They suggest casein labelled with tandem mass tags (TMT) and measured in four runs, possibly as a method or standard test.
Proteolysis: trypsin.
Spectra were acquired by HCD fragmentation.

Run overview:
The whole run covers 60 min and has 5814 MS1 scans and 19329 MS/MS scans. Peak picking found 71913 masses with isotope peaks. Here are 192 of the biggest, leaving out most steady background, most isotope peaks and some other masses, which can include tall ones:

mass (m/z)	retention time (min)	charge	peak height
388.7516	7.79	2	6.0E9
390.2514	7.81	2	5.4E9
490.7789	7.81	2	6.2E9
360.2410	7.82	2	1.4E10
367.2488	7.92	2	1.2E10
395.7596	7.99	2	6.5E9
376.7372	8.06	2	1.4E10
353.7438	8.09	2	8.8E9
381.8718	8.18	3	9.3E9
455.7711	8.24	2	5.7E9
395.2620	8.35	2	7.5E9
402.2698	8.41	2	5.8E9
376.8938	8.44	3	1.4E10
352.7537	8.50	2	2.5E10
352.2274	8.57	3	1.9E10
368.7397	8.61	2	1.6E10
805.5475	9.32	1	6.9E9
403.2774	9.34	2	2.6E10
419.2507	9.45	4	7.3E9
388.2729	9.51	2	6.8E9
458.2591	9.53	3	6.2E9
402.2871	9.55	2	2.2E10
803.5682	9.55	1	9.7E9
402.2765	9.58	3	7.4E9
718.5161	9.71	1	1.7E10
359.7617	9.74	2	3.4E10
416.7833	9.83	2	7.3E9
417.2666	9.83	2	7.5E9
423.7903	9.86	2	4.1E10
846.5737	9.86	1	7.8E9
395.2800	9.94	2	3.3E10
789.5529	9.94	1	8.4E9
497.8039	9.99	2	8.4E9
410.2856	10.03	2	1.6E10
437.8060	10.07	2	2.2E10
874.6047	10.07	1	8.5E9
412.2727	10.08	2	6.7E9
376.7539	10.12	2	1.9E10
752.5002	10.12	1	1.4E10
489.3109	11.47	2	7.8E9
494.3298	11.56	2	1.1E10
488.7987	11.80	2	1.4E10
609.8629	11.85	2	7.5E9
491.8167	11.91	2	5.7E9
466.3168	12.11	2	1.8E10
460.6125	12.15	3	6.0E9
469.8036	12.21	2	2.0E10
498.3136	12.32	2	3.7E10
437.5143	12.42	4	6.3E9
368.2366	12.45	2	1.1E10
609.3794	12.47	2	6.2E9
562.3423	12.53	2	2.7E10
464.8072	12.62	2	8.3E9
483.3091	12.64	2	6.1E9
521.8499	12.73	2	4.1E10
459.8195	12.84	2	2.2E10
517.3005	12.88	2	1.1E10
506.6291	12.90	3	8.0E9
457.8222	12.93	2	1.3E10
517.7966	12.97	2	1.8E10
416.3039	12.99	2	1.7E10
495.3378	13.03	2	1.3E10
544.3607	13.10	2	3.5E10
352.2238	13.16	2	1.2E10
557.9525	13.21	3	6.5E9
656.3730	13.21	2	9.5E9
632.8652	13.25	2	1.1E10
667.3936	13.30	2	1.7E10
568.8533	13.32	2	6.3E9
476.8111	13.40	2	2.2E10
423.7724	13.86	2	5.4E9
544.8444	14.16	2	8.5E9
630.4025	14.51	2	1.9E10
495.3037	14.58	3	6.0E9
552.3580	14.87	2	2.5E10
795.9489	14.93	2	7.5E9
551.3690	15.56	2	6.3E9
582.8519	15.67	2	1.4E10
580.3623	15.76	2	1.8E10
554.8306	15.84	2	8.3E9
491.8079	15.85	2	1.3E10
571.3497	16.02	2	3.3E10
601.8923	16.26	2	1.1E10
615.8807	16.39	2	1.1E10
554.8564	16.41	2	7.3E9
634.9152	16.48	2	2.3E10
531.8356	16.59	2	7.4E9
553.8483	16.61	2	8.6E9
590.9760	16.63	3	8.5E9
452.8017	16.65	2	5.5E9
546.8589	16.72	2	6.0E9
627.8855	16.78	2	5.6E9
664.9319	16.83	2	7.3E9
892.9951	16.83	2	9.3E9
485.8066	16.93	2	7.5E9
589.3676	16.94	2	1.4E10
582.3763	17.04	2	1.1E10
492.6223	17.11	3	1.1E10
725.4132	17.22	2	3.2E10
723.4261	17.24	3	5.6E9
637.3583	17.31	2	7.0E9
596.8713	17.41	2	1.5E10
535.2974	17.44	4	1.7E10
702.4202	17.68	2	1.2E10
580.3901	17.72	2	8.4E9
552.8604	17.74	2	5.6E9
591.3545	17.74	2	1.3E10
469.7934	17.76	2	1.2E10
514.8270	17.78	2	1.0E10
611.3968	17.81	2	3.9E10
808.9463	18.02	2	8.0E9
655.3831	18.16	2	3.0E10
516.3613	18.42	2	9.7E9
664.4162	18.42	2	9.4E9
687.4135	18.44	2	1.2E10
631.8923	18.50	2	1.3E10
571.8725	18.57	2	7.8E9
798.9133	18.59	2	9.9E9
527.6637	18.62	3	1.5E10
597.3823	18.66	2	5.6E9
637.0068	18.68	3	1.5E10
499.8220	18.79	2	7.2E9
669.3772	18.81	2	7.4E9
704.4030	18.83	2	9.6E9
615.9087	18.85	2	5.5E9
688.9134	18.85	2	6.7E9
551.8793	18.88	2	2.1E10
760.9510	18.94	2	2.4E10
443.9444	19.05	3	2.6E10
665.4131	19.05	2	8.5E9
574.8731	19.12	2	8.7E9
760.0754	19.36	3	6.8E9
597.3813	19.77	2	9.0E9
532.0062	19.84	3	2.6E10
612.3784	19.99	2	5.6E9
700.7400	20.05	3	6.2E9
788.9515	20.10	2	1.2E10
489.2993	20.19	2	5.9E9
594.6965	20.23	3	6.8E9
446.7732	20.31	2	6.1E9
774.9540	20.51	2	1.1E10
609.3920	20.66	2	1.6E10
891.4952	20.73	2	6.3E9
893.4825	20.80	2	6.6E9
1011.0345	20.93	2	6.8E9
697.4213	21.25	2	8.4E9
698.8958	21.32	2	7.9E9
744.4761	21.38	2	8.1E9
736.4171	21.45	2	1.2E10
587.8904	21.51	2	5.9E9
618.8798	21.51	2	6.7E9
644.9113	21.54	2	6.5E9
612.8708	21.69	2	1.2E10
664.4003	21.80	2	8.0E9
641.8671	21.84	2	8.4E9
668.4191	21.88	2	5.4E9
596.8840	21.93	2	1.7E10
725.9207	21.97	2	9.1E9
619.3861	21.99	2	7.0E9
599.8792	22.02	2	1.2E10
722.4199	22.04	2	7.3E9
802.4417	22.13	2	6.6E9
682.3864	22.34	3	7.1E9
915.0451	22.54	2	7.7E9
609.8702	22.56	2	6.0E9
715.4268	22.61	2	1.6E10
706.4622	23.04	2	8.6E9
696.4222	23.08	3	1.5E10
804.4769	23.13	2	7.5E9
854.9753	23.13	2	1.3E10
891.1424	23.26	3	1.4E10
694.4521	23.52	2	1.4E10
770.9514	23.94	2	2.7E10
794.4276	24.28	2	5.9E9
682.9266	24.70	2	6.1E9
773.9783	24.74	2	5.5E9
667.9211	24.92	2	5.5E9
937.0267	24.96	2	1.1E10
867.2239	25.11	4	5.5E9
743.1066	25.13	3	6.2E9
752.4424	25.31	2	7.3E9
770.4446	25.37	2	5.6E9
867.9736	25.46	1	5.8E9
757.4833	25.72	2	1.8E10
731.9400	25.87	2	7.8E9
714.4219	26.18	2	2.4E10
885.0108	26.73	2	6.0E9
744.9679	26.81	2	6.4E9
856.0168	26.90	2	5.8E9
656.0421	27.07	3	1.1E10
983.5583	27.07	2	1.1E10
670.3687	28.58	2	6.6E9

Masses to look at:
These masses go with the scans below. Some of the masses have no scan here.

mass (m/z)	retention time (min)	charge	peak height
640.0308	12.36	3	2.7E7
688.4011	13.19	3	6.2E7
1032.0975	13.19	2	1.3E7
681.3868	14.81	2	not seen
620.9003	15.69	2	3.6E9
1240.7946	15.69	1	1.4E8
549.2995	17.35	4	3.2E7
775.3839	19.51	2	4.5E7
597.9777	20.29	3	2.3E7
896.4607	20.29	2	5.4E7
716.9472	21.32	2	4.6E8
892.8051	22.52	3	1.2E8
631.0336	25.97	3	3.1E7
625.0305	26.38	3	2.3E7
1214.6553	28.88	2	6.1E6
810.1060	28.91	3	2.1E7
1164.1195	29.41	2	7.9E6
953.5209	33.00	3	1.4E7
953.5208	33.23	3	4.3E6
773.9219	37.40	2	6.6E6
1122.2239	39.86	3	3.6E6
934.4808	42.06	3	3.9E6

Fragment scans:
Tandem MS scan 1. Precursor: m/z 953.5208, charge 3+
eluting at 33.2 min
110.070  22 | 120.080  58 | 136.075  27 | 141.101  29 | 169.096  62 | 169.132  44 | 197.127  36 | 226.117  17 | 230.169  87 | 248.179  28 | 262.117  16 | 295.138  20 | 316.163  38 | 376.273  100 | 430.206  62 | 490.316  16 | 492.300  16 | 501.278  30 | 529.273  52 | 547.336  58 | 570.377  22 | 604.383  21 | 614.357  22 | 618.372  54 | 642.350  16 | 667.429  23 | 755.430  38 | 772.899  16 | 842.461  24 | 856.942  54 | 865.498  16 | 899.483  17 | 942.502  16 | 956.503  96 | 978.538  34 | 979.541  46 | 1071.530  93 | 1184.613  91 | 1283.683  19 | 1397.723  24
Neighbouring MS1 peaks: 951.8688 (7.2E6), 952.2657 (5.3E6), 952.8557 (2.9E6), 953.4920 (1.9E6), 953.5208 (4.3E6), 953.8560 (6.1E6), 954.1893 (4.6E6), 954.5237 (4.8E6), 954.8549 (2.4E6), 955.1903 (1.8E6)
Potential peptides:
1. [+229.1629]-YVVTATNPAGSFVAYATVNVLDK[+229.1629] (30%)
2. [+229.1629]-ILPNQSVRFSTVNGERPENNK[+229.1629] as its M+1 isotope (20%)
The evidence is split between these peptides.
Peak assignments for the leading candidate: 120.08: F immonium, 136.08: Y immonium, 230.17: tag ion, 376.27: y1, 492.30: b2, 604.38: y3, 978.54: b7

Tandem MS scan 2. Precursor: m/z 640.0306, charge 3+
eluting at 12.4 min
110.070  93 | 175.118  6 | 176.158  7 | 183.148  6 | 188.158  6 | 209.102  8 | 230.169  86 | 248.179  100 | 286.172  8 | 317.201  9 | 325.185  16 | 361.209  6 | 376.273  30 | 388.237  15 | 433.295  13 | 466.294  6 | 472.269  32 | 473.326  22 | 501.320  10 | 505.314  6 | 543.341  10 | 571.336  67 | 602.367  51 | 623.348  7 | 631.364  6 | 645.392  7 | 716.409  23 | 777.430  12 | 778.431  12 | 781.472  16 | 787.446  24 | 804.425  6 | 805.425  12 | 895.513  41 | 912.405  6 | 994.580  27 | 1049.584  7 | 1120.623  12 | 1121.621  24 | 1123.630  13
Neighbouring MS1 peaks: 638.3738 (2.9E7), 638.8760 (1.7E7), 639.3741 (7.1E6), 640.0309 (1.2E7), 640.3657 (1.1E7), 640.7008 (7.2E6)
Potential peptides:
1. [+229.1629]-NQVPINVHANPEK[+229.1629] (99%)
Peak assignments: 110.07: H immonium, 209.10: int(HA), 230.17: tag ion, 325.19: int(QVP), 376.27: y1, 472.27: b2, 505.31: y2, 543.34: a3, 571.34: b3, 602.37: y3, 716.41: y4, 781.47: b5, 787.45: y5, 895.51: b6, 994.58: b7

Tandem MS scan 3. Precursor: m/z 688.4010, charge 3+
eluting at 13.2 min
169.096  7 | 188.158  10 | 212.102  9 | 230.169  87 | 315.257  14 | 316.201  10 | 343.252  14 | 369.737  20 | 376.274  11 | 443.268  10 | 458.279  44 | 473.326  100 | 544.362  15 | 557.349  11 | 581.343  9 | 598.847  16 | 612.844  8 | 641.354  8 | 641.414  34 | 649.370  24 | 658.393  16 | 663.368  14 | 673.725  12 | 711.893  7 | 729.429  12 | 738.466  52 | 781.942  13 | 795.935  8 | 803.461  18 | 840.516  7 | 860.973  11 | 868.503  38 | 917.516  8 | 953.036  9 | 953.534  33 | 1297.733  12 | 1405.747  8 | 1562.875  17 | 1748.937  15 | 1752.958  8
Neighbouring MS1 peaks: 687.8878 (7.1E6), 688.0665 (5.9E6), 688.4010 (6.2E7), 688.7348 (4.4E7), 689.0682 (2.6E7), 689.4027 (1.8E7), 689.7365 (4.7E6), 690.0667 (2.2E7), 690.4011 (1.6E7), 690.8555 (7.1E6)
Potential peptides:
1. [+229.1629]-LDVTARPNQTPPAPK[+229.1629] (99%)
Peak assignments: 169.10: int(PA), 212.10: int(PN), 230.17: tag ion, 315.26: a1, 343.25: b1, 369.74: y5 2+, 376.27: y1, 443.27: b6 2+, 458.28: b2, 473.33: y2, 544.36: y3, 557.35: b3, 612.84: b9 2+, 641.41: y4, 658.39: b4, 663.37: b10 2+, 711.89: b11 2+, 729.43: b5, 738.47: y5, 795.94: b13 2+, 803.46: y13 2+, 860.97: y14 2+, 868.50: b6-NH3, 1405.75: b11-NH3

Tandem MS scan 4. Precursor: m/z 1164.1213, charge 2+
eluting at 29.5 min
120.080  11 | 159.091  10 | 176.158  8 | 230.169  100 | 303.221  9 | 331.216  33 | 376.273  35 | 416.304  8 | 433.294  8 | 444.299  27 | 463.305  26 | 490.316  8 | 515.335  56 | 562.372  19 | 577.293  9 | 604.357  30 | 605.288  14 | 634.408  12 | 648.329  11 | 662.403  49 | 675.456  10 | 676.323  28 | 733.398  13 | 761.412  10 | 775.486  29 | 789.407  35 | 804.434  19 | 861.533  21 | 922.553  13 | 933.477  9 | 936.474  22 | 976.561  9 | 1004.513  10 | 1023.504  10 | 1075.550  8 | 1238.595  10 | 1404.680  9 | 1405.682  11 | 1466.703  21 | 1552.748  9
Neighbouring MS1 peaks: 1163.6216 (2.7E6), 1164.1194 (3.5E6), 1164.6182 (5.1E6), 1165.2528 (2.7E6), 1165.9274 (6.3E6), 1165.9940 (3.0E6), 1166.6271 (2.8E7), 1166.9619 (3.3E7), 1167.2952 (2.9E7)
Potential peptides:
1. [+229.1629]-TNC[+57.0215]ALFSTNLDWLVSK[+229.1629] (99%)
Peak assignments: 120.08: F immonium, 159.09: W immonium, 230.17: tag ion, 303.22: a1, 331.22: b1, 376.27: y1, 463.31: y2, 562.37: y3, 577.29: a3, 605.29: b3, 648.33: a4, 675.46: y4, 676.32: b4, 761.41: y11-NH3 2+, 789.41: b5, 861.53: y5, 933.48: y14-NH3 2+, 936.47: b6, 976.56: y6, 1023.50: b7, 1238.60: b9, 1466.70: b11

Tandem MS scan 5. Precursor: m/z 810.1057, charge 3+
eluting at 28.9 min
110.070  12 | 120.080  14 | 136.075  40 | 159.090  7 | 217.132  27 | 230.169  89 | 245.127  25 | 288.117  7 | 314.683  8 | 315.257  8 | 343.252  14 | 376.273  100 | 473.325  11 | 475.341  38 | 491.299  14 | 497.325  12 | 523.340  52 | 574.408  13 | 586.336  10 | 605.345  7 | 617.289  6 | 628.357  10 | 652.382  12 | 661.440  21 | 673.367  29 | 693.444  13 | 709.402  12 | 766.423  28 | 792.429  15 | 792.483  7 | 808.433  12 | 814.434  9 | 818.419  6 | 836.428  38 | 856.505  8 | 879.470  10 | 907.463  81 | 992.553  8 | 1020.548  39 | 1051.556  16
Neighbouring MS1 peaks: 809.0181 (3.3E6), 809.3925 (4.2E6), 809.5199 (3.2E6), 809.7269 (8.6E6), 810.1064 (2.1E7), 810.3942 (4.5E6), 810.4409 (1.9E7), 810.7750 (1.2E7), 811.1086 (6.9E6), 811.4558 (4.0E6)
Potential peptides:
1. [+229.1629]-ELNSYAIPFLGSDMSVVK[+229.1629] (98%)
Peak assignments: 120.08: F immonium, 136.08: Y immonium, 217.13: int(PF-CO), 230.17: tag ion, 245.13: int(PF), 376.27: y1, 475.34: y2, 574.41: y3, 586.34: b3, 617.29: int(PFLGSD), 661.44: y4, 673.37: b4, 792.48: y5, 808.43: a5, 818.42: b5-H2O, 836.43: b5, 879.47: a6, 907.46: b6, 992.55: a7, 1020.55: b7, 1051.56: y8

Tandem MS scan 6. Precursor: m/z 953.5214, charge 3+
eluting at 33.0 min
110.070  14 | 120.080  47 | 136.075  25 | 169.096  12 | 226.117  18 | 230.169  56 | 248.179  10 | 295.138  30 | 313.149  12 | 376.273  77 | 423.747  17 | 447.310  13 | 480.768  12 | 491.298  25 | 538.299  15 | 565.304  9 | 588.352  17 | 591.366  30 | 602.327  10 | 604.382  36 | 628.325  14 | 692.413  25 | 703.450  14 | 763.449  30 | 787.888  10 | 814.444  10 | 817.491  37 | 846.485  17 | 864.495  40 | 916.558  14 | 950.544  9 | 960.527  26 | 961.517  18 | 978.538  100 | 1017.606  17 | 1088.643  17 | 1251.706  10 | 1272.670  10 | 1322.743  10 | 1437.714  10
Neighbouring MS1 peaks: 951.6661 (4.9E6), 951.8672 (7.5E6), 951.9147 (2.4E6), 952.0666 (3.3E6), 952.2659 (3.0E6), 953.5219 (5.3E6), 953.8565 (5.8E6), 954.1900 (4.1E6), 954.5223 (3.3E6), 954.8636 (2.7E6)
Potential peptides:
1. [+229.1629]-YVVTATNPAGSFVAYATVNVLDK[+229.1629] (99%)
Peak assignments: 120.08: F immonium, 136.08: Y immonium, 169.10: int(PA), 226.12: int(PAG), 230.17: tag ion, 295.14: int(TNP-H2O), 313.15: int(TNP), 376.27: y1, 491.30: y2, 591.37: b3, 604.38: y3, 692.41: b4, 703.45: y4, 763.45: b5, 817.49: y5, 846.49: b6-H2O, 864.50: b6, 916.56: y6, 950.54: a7, 960.53: b7-H2O, 961.52: b7-NH3, 978.54: b7, 1017.61: y7, 1088.64: y8, 1251.71: y9, 1272.67: b11-H2O, 1322.74: y10

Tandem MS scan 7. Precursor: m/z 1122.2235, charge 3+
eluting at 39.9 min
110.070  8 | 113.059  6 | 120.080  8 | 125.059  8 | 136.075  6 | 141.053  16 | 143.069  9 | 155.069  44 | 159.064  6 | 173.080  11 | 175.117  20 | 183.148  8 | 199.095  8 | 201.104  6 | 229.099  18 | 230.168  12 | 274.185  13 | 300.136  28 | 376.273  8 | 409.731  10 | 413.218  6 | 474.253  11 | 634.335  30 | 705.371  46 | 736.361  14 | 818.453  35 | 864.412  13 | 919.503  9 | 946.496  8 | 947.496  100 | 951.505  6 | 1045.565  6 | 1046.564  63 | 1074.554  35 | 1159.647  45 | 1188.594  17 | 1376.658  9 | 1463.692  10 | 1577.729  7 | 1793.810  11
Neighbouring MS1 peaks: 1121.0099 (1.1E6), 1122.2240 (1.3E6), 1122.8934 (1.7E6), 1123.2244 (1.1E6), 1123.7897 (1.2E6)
Potential peptides:
1. [+229.1629]-AFADALEVIPMALSENSGMNPIQTMTEVR (99%)
Peak assignments: 120.08: F immonium, 175.12: y1, 201.10: int(PM-CO), 229.10: int(PM), 230.17: tag ion, 274.19: y2, 300.14: int(PMA), 413.22: int(IPMA), 634.34: b4, 705.37: b5, 736.36: y6, 818.45: b6, 864.41: y7, 919.50: a7, 947.50: b7, 1046.56: b8, 1074.55: y9, 1159.65: b9, 1188.59: y10, 1376.66: y12, 1463.69: y13, 1577.73: y14, 1793.81: y16

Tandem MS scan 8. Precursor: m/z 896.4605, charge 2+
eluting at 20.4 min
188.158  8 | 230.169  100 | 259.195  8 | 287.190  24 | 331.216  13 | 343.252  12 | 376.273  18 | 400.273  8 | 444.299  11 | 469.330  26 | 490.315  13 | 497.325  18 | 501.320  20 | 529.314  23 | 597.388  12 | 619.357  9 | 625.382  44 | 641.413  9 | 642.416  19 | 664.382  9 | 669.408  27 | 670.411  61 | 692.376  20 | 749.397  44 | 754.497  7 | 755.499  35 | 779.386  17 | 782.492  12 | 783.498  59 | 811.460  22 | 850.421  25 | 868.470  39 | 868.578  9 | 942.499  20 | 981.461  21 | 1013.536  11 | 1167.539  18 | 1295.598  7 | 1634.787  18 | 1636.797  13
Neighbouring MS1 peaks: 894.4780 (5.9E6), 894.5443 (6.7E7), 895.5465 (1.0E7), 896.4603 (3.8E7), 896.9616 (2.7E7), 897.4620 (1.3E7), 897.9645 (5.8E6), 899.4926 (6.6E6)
Potential peptides:
1. [+229.1629]-GPIQWMAC[+57.0215]ENK[+229.1629] (99%)
Peak assignments: 230.17: tag ion, 259.20: a1, 287.19: b1, 376.27: y1, 469.33: a3, 490.32: y2, 497.33: b3, 597.39: a4, 619.36: y3, 625.38: b4, 779.39: y4, 811.46: b5, 850.42: y5, 942.50: b6, 981.46: y6, 1013.54: b7, 1167.54: y7, 1295.60: y8

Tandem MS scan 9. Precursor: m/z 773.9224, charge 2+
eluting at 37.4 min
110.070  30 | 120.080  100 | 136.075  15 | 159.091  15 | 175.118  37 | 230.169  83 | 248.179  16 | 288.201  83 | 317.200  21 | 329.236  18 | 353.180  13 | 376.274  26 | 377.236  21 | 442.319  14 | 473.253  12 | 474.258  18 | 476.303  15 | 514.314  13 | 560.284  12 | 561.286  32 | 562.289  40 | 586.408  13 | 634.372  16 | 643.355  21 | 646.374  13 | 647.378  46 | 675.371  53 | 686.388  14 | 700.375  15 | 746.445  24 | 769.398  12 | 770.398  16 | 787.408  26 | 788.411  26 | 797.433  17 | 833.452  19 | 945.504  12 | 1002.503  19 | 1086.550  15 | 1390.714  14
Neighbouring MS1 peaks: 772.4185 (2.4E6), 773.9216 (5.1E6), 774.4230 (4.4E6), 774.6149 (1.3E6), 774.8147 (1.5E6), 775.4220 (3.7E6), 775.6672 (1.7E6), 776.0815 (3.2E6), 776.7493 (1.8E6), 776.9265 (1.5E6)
Potential peptides:
1. [+229.1629]-SLFGYFLSDLR (99%)
Peak assignments: 120.08: F immonium, 136.08: Y immonium, 175.12: y1, 230.17: tag ion, 288.20: y2, 317.20: b1, 634.37: b4, 797.43: b5

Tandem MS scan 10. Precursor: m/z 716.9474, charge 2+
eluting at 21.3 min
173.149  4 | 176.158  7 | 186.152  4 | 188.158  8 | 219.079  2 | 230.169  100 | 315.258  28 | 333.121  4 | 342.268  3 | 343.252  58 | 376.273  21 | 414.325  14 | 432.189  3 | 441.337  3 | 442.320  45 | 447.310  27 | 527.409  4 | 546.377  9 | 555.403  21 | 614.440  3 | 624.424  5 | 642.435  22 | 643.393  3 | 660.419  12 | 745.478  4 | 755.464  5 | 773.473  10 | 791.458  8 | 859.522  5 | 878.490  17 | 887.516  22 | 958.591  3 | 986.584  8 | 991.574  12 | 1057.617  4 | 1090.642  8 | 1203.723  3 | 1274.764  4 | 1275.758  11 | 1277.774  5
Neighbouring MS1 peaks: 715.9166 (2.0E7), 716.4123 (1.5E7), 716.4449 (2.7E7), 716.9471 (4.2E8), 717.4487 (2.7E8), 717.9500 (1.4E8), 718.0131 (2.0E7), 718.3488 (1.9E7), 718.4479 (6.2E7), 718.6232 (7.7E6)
Potential peptides:
1. [+229.1629]-LVLSMNVAK[+229.1629] (99%)
Peak assignments: 219.08: int(SM), 230.17: tag ion, 315.26: a1, 333.12: int(SMN), 343.25: b1, 376.27: y1, 414.33: a2, 432.19: int(SMNV), 442.32: b2, 447.31: y2, 527.41: a3, 546.38: y3, 555.40: b3, 614.44: a4, 624.42: b4-H2O, 642.44: b4, 643.39: y4-NH3, 660.42: y4, 745.48: a5, 755.46: b5-H2O, 773.47: b5, 791.46: y5, 859.52: a6, 878.49: y6, 887.52: b6, 958.59: a7, 986.58: b7, 991.57: y7, 1057.62: b8, 1090.64: y8

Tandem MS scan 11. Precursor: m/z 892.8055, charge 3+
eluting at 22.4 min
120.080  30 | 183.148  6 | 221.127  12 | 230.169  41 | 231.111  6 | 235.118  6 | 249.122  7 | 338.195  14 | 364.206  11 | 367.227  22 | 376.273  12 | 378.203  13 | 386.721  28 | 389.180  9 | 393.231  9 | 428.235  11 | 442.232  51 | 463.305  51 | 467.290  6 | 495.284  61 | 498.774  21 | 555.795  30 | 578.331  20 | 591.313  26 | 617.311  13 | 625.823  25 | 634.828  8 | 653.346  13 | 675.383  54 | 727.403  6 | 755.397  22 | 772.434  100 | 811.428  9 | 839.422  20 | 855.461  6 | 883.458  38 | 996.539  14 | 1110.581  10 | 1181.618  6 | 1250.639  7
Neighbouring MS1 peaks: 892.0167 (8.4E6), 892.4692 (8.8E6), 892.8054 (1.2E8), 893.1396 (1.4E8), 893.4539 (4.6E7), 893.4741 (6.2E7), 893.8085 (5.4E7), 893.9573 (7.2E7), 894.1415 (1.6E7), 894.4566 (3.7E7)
Potential peptides:
1. [+229.1629]-HQPYQLNASLFTFQPPDSK[+229.1629] (99%)
Peak assignments: 120.08: F immonium, 221.13: int(FT-CO), 230.17: tag ion, 231.11: int(FT-H2O), 249.12: int(FT), 338.20: y4 2+, 367.23: b1, 376.27: y1, 378.20: b4 2+, 386.72: y5 2+, 389.18: int(QPY), 442.23: b5 2+, 463.31: y2, 467.29: a2, 495.28: b2, 498.77: b6 2+, 555.80: b7 2+, 578.33: y3, 591.31: b8 2+, 625.82: b9-H2O 2+, 634.83: b9 2+, 675.38: y4, 727.40: a4, 755.40: b4, 772.43: y5, 855.46: a5, 883.46: b5, 996.54: b6, 1110.58: b7, 1181.62: b8, 1250.64: b9-H2O

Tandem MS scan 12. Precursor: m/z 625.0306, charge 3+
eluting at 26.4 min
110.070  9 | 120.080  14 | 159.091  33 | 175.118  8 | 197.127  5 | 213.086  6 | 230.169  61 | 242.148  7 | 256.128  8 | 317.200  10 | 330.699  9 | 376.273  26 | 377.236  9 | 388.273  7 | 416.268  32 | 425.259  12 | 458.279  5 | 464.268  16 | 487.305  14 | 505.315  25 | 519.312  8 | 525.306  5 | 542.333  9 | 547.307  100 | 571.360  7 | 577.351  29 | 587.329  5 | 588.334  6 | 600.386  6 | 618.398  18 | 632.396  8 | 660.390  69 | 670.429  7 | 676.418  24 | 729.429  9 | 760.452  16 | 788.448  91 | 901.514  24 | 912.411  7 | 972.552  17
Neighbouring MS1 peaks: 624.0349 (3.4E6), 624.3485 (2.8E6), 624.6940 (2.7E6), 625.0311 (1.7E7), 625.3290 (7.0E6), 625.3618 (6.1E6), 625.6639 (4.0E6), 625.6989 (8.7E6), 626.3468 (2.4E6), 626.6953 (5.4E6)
Potential peptides:
1. [+229.1629]-SVMLQIAATE[-18.0106]LEK[+229.1629] (50%)
2. [+229.1629]-SVMLQIAAT[-18.0106]ELEK[+229.1629] (40%)
Localization is not certain.
Peak assignments for the leading candidate: 213.09: int(TE[-18.0106]), 230.17: tag ion, 242.15: int(LQ), 317.20: b1, 376.27: y1, 388.27: a2, 416.27: b2, 487.31: y2-H2O, 505.32: y2, 519.31: a3, 547.31: b3, 600.39: y3-H2O, 618.40: y3, 632.40: a4, 660.39: b4, 729.43: y4, 760.45: a5, 788.45: b5, 901.51: y6, 972.55: y7

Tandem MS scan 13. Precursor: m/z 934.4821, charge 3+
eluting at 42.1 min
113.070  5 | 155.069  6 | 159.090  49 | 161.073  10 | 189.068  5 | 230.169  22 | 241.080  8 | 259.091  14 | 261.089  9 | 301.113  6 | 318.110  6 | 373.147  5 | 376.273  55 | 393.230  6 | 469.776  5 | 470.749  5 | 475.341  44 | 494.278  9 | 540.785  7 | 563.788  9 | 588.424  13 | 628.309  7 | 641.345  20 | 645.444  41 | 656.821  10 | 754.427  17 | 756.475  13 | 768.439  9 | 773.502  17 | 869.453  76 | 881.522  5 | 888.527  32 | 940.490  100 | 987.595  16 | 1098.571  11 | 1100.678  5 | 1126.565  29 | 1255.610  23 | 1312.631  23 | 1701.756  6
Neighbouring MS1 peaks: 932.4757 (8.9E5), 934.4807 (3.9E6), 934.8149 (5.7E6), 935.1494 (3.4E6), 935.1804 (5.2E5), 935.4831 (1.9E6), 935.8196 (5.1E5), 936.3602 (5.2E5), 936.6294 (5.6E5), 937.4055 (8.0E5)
Potential peptides:
1. [+229.1629]-YTFLDAWEGMEELVDQGLVK[+229.1629] (99%)
Peak assignments: 159.09: W immonium, 161.07: int(GM-CO), 189.07: int(GM), 230.17: tag ion, 241.08: int(EE-H2O), 259.09: int(EE), 261.09: int(ME), 301.11: int(DQG), 318.11: int(EGM), 373.15: int(DAW), 376.27: y1, 393.23: b1, 475.34: y2, 494.28: b2, 588.42: y3, 641.35: b3, 645.44: y4, 754.43: b4, 756.48: y5-NH3, 773.50: y5, 869.45: b5, 888.53: y6, 940.49: b6, 987.60: y7, 1098.57: a7, 1100.68: y8, 1126.57: b7, 1255.61: b8, 1312.63: b9, 1701.76: b12

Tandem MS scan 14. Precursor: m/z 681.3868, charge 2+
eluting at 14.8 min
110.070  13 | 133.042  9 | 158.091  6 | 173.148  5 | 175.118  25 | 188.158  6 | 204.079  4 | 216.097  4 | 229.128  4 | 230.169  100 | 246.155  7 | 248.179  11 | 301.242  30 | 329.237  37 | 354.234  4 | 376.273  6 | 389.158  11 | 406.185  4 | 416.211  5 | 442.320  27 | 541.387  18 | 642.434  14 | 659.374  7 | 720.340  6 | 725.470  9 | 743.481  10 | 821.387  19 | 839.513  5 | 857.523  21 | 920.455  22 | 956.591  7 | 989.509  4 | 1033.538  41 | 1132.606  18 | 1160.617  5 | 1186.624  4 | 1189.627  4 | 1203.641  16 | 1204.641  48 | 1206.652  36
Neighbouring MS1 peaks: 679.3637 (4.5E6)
Potential peptides:
1. [+229.1629]-VLVTTNVC[+57.0215]AR (99%)
Peak assignments: 133.04: C(cam) immonium, 158.09: y1-NH3, 175.12: y1, 216.10: int(TN), 229.13: y2-NH3, 230.17: tag ion, 246.16: y2, 301.24: a1, 329.24: b1, 389.16: y3-NH3, 406.19: y3, 416.21: int(VTTN), 442.32: b2, 541.39: b3, 642.43: b4, 720.34: y6, 725.47: b5-H2O, 743.48: b5, 821.39: y7, 839.51: b6-H2O, 857.52: b6, 920.46: y8, 956.59: b7, 1033.54: y9

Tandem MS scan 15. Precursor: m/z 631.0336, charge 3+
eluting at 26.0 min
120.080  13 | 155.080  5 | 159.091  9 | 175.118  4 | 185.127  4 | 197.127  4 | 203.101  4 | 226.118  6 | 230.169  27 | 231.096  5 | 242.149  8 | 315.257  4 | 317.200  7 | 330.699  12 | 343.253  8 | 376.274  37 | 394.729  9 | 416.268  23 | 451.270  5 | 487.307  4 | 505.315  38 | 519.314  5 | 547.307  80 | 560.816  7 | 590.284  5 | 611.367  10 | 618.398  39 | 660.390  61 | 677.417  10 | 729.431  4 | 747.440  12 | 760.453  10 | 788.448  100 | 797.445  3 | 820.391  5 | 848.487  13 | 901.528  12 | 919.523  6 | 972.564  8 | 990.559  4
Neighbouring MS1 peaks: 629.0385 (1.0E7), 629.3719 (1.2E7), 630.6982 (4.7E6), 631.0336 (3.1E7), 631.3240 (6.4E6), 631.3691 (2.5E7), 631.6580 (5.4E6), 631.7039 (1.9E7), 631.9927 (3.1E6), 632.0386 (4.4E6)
Potential peptides:
1. [+229.1629]-SVMLQIAATELEK[+229.1629] (99%)
Peak assignments: 185.13: int(IA), 203.10: int(TE-CO), 230.17: tag ion, 231.10: int(TE), 242.15: int(LQ), 317.20: b1, 376.27: y1, 416.27: b2, 487.31: y2-H2O, 505.32: y2, 519.31: a3, 547.31: b3, 618.40: y3, 660.39: b4, 729.43: y4-H2O, 747.44: y4, 760.45: a5, 788.45: b5, 848.49: y5, 901.53: b6, 919.52: y6, 972.56: b7, 990.56: y7

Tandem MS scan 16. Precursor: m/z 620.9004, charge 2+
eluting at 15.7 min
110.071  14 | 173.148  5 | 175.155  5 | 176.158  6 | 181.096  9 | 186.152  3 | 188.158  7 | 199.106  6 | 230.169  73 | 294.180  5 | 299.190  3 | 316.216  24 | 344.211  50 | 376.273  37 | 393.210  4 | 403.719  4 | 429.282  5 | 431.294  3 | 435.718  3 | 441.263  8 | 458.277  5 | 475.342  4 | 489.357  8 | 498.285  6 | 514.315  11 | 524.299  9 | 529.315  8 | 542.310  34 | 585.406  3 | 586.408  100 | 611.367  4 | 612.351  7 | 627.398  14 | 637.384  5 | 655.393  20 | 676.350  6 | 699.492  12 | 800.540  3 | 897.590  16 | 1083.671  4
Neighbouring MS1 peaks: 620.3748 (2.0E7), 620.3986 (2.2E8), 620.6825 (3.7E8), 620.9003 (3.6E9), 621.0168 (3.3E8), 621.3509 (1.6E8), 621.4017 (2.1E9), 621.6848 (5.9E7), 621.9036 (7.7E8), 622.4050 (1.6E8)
Potential peptides:
1. [+229.1629]-NPTIPLK[+229.1629] (99%)
Peak assignments: 181.10: int(PT-H2O), 199.11: int(PT), 230.17: tag ion, 316.22: a1, 344.21: b1, 376.27: y1, 441.26: b2, 489.36: y2, 514.32: a3, 524.30: b3-H2O, 542.31: b3, 586.41: y3, 627.40: a4, 637.38: b4-H2O, 655.39: b4, 699.49: y4, 800.54: y5, 897.59: y6

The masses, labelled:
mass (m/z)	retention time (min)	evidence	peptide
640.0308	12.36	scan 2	[+229.1629]-NQVPINVHANPEK[+229.1629]
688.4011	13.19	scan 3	[+229.1629]-LDVTARPNQTPPAPK[+229.1629]
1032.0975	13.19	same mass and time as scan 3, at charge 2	[+229.1629]-LDVTARPNQTPPAPK[+229.1629]
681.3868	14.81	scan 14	[+229.1629]-VLVTTNVC[+57.0215]AR
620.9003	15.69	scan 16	[+229.1629]-NPTIPLK[+229.1629]
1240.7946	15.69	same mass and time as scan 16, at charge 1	[+229.1629]-NPTIPLK[+229.1629]
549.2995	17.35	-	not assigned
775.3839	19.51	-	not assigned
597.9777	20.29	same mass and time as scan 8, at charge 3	[+229.1629]-GPIQWMAC[+57.0215]ENK[+229.1629]
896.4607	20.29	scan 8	[+229.1629]-GPIQWMAC[+57.0215]ENK[+229.1629]
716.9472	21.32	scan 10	[+229.1629]-LVLSMNVAK[+229.1629]
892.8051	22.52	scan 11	[+229.1629]-HQPYQLNASLFTFQPPDSK[+229.1629]
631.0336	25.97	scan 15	[+229.1629]-SVMLQIAATELEK[+229.1629]
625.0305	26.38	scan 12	[+229.1629]-SVMLQIAATE[-18.0106]LEK[+229.1629] (site uncertain)
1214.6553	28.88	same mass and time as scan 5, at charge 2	[+229.1629]-ELNSYAIPFLGSDMSVVK[+229.1629]
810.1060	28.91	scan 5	[+229.1629]-ELNSYAIPFLGSDMSVVK[+229.1629]
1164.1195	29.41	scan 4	[+229.1629]-TNC[+57.0215]ALFSTNLDWLVSK[+229.1629]
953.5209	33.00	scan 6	[+229.1629]-YVVTATNPAGSFVAYATVNVLDK[+229.1629]
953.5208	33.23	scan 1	[+229.1629]-YVVTATNPAGSFVAYATVNVLDK[+229.1629] (only a guess)
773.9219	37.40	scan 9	[+229.1629]-SLFGYFLSDLR
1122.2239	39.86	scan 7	[+229.1629]-AFADALEVIPMALSENSGMNPIQTMTEVR
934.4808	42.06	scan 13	[+229.1629]-YTFLDAWEGMEELVDQGLVK[+229.1629]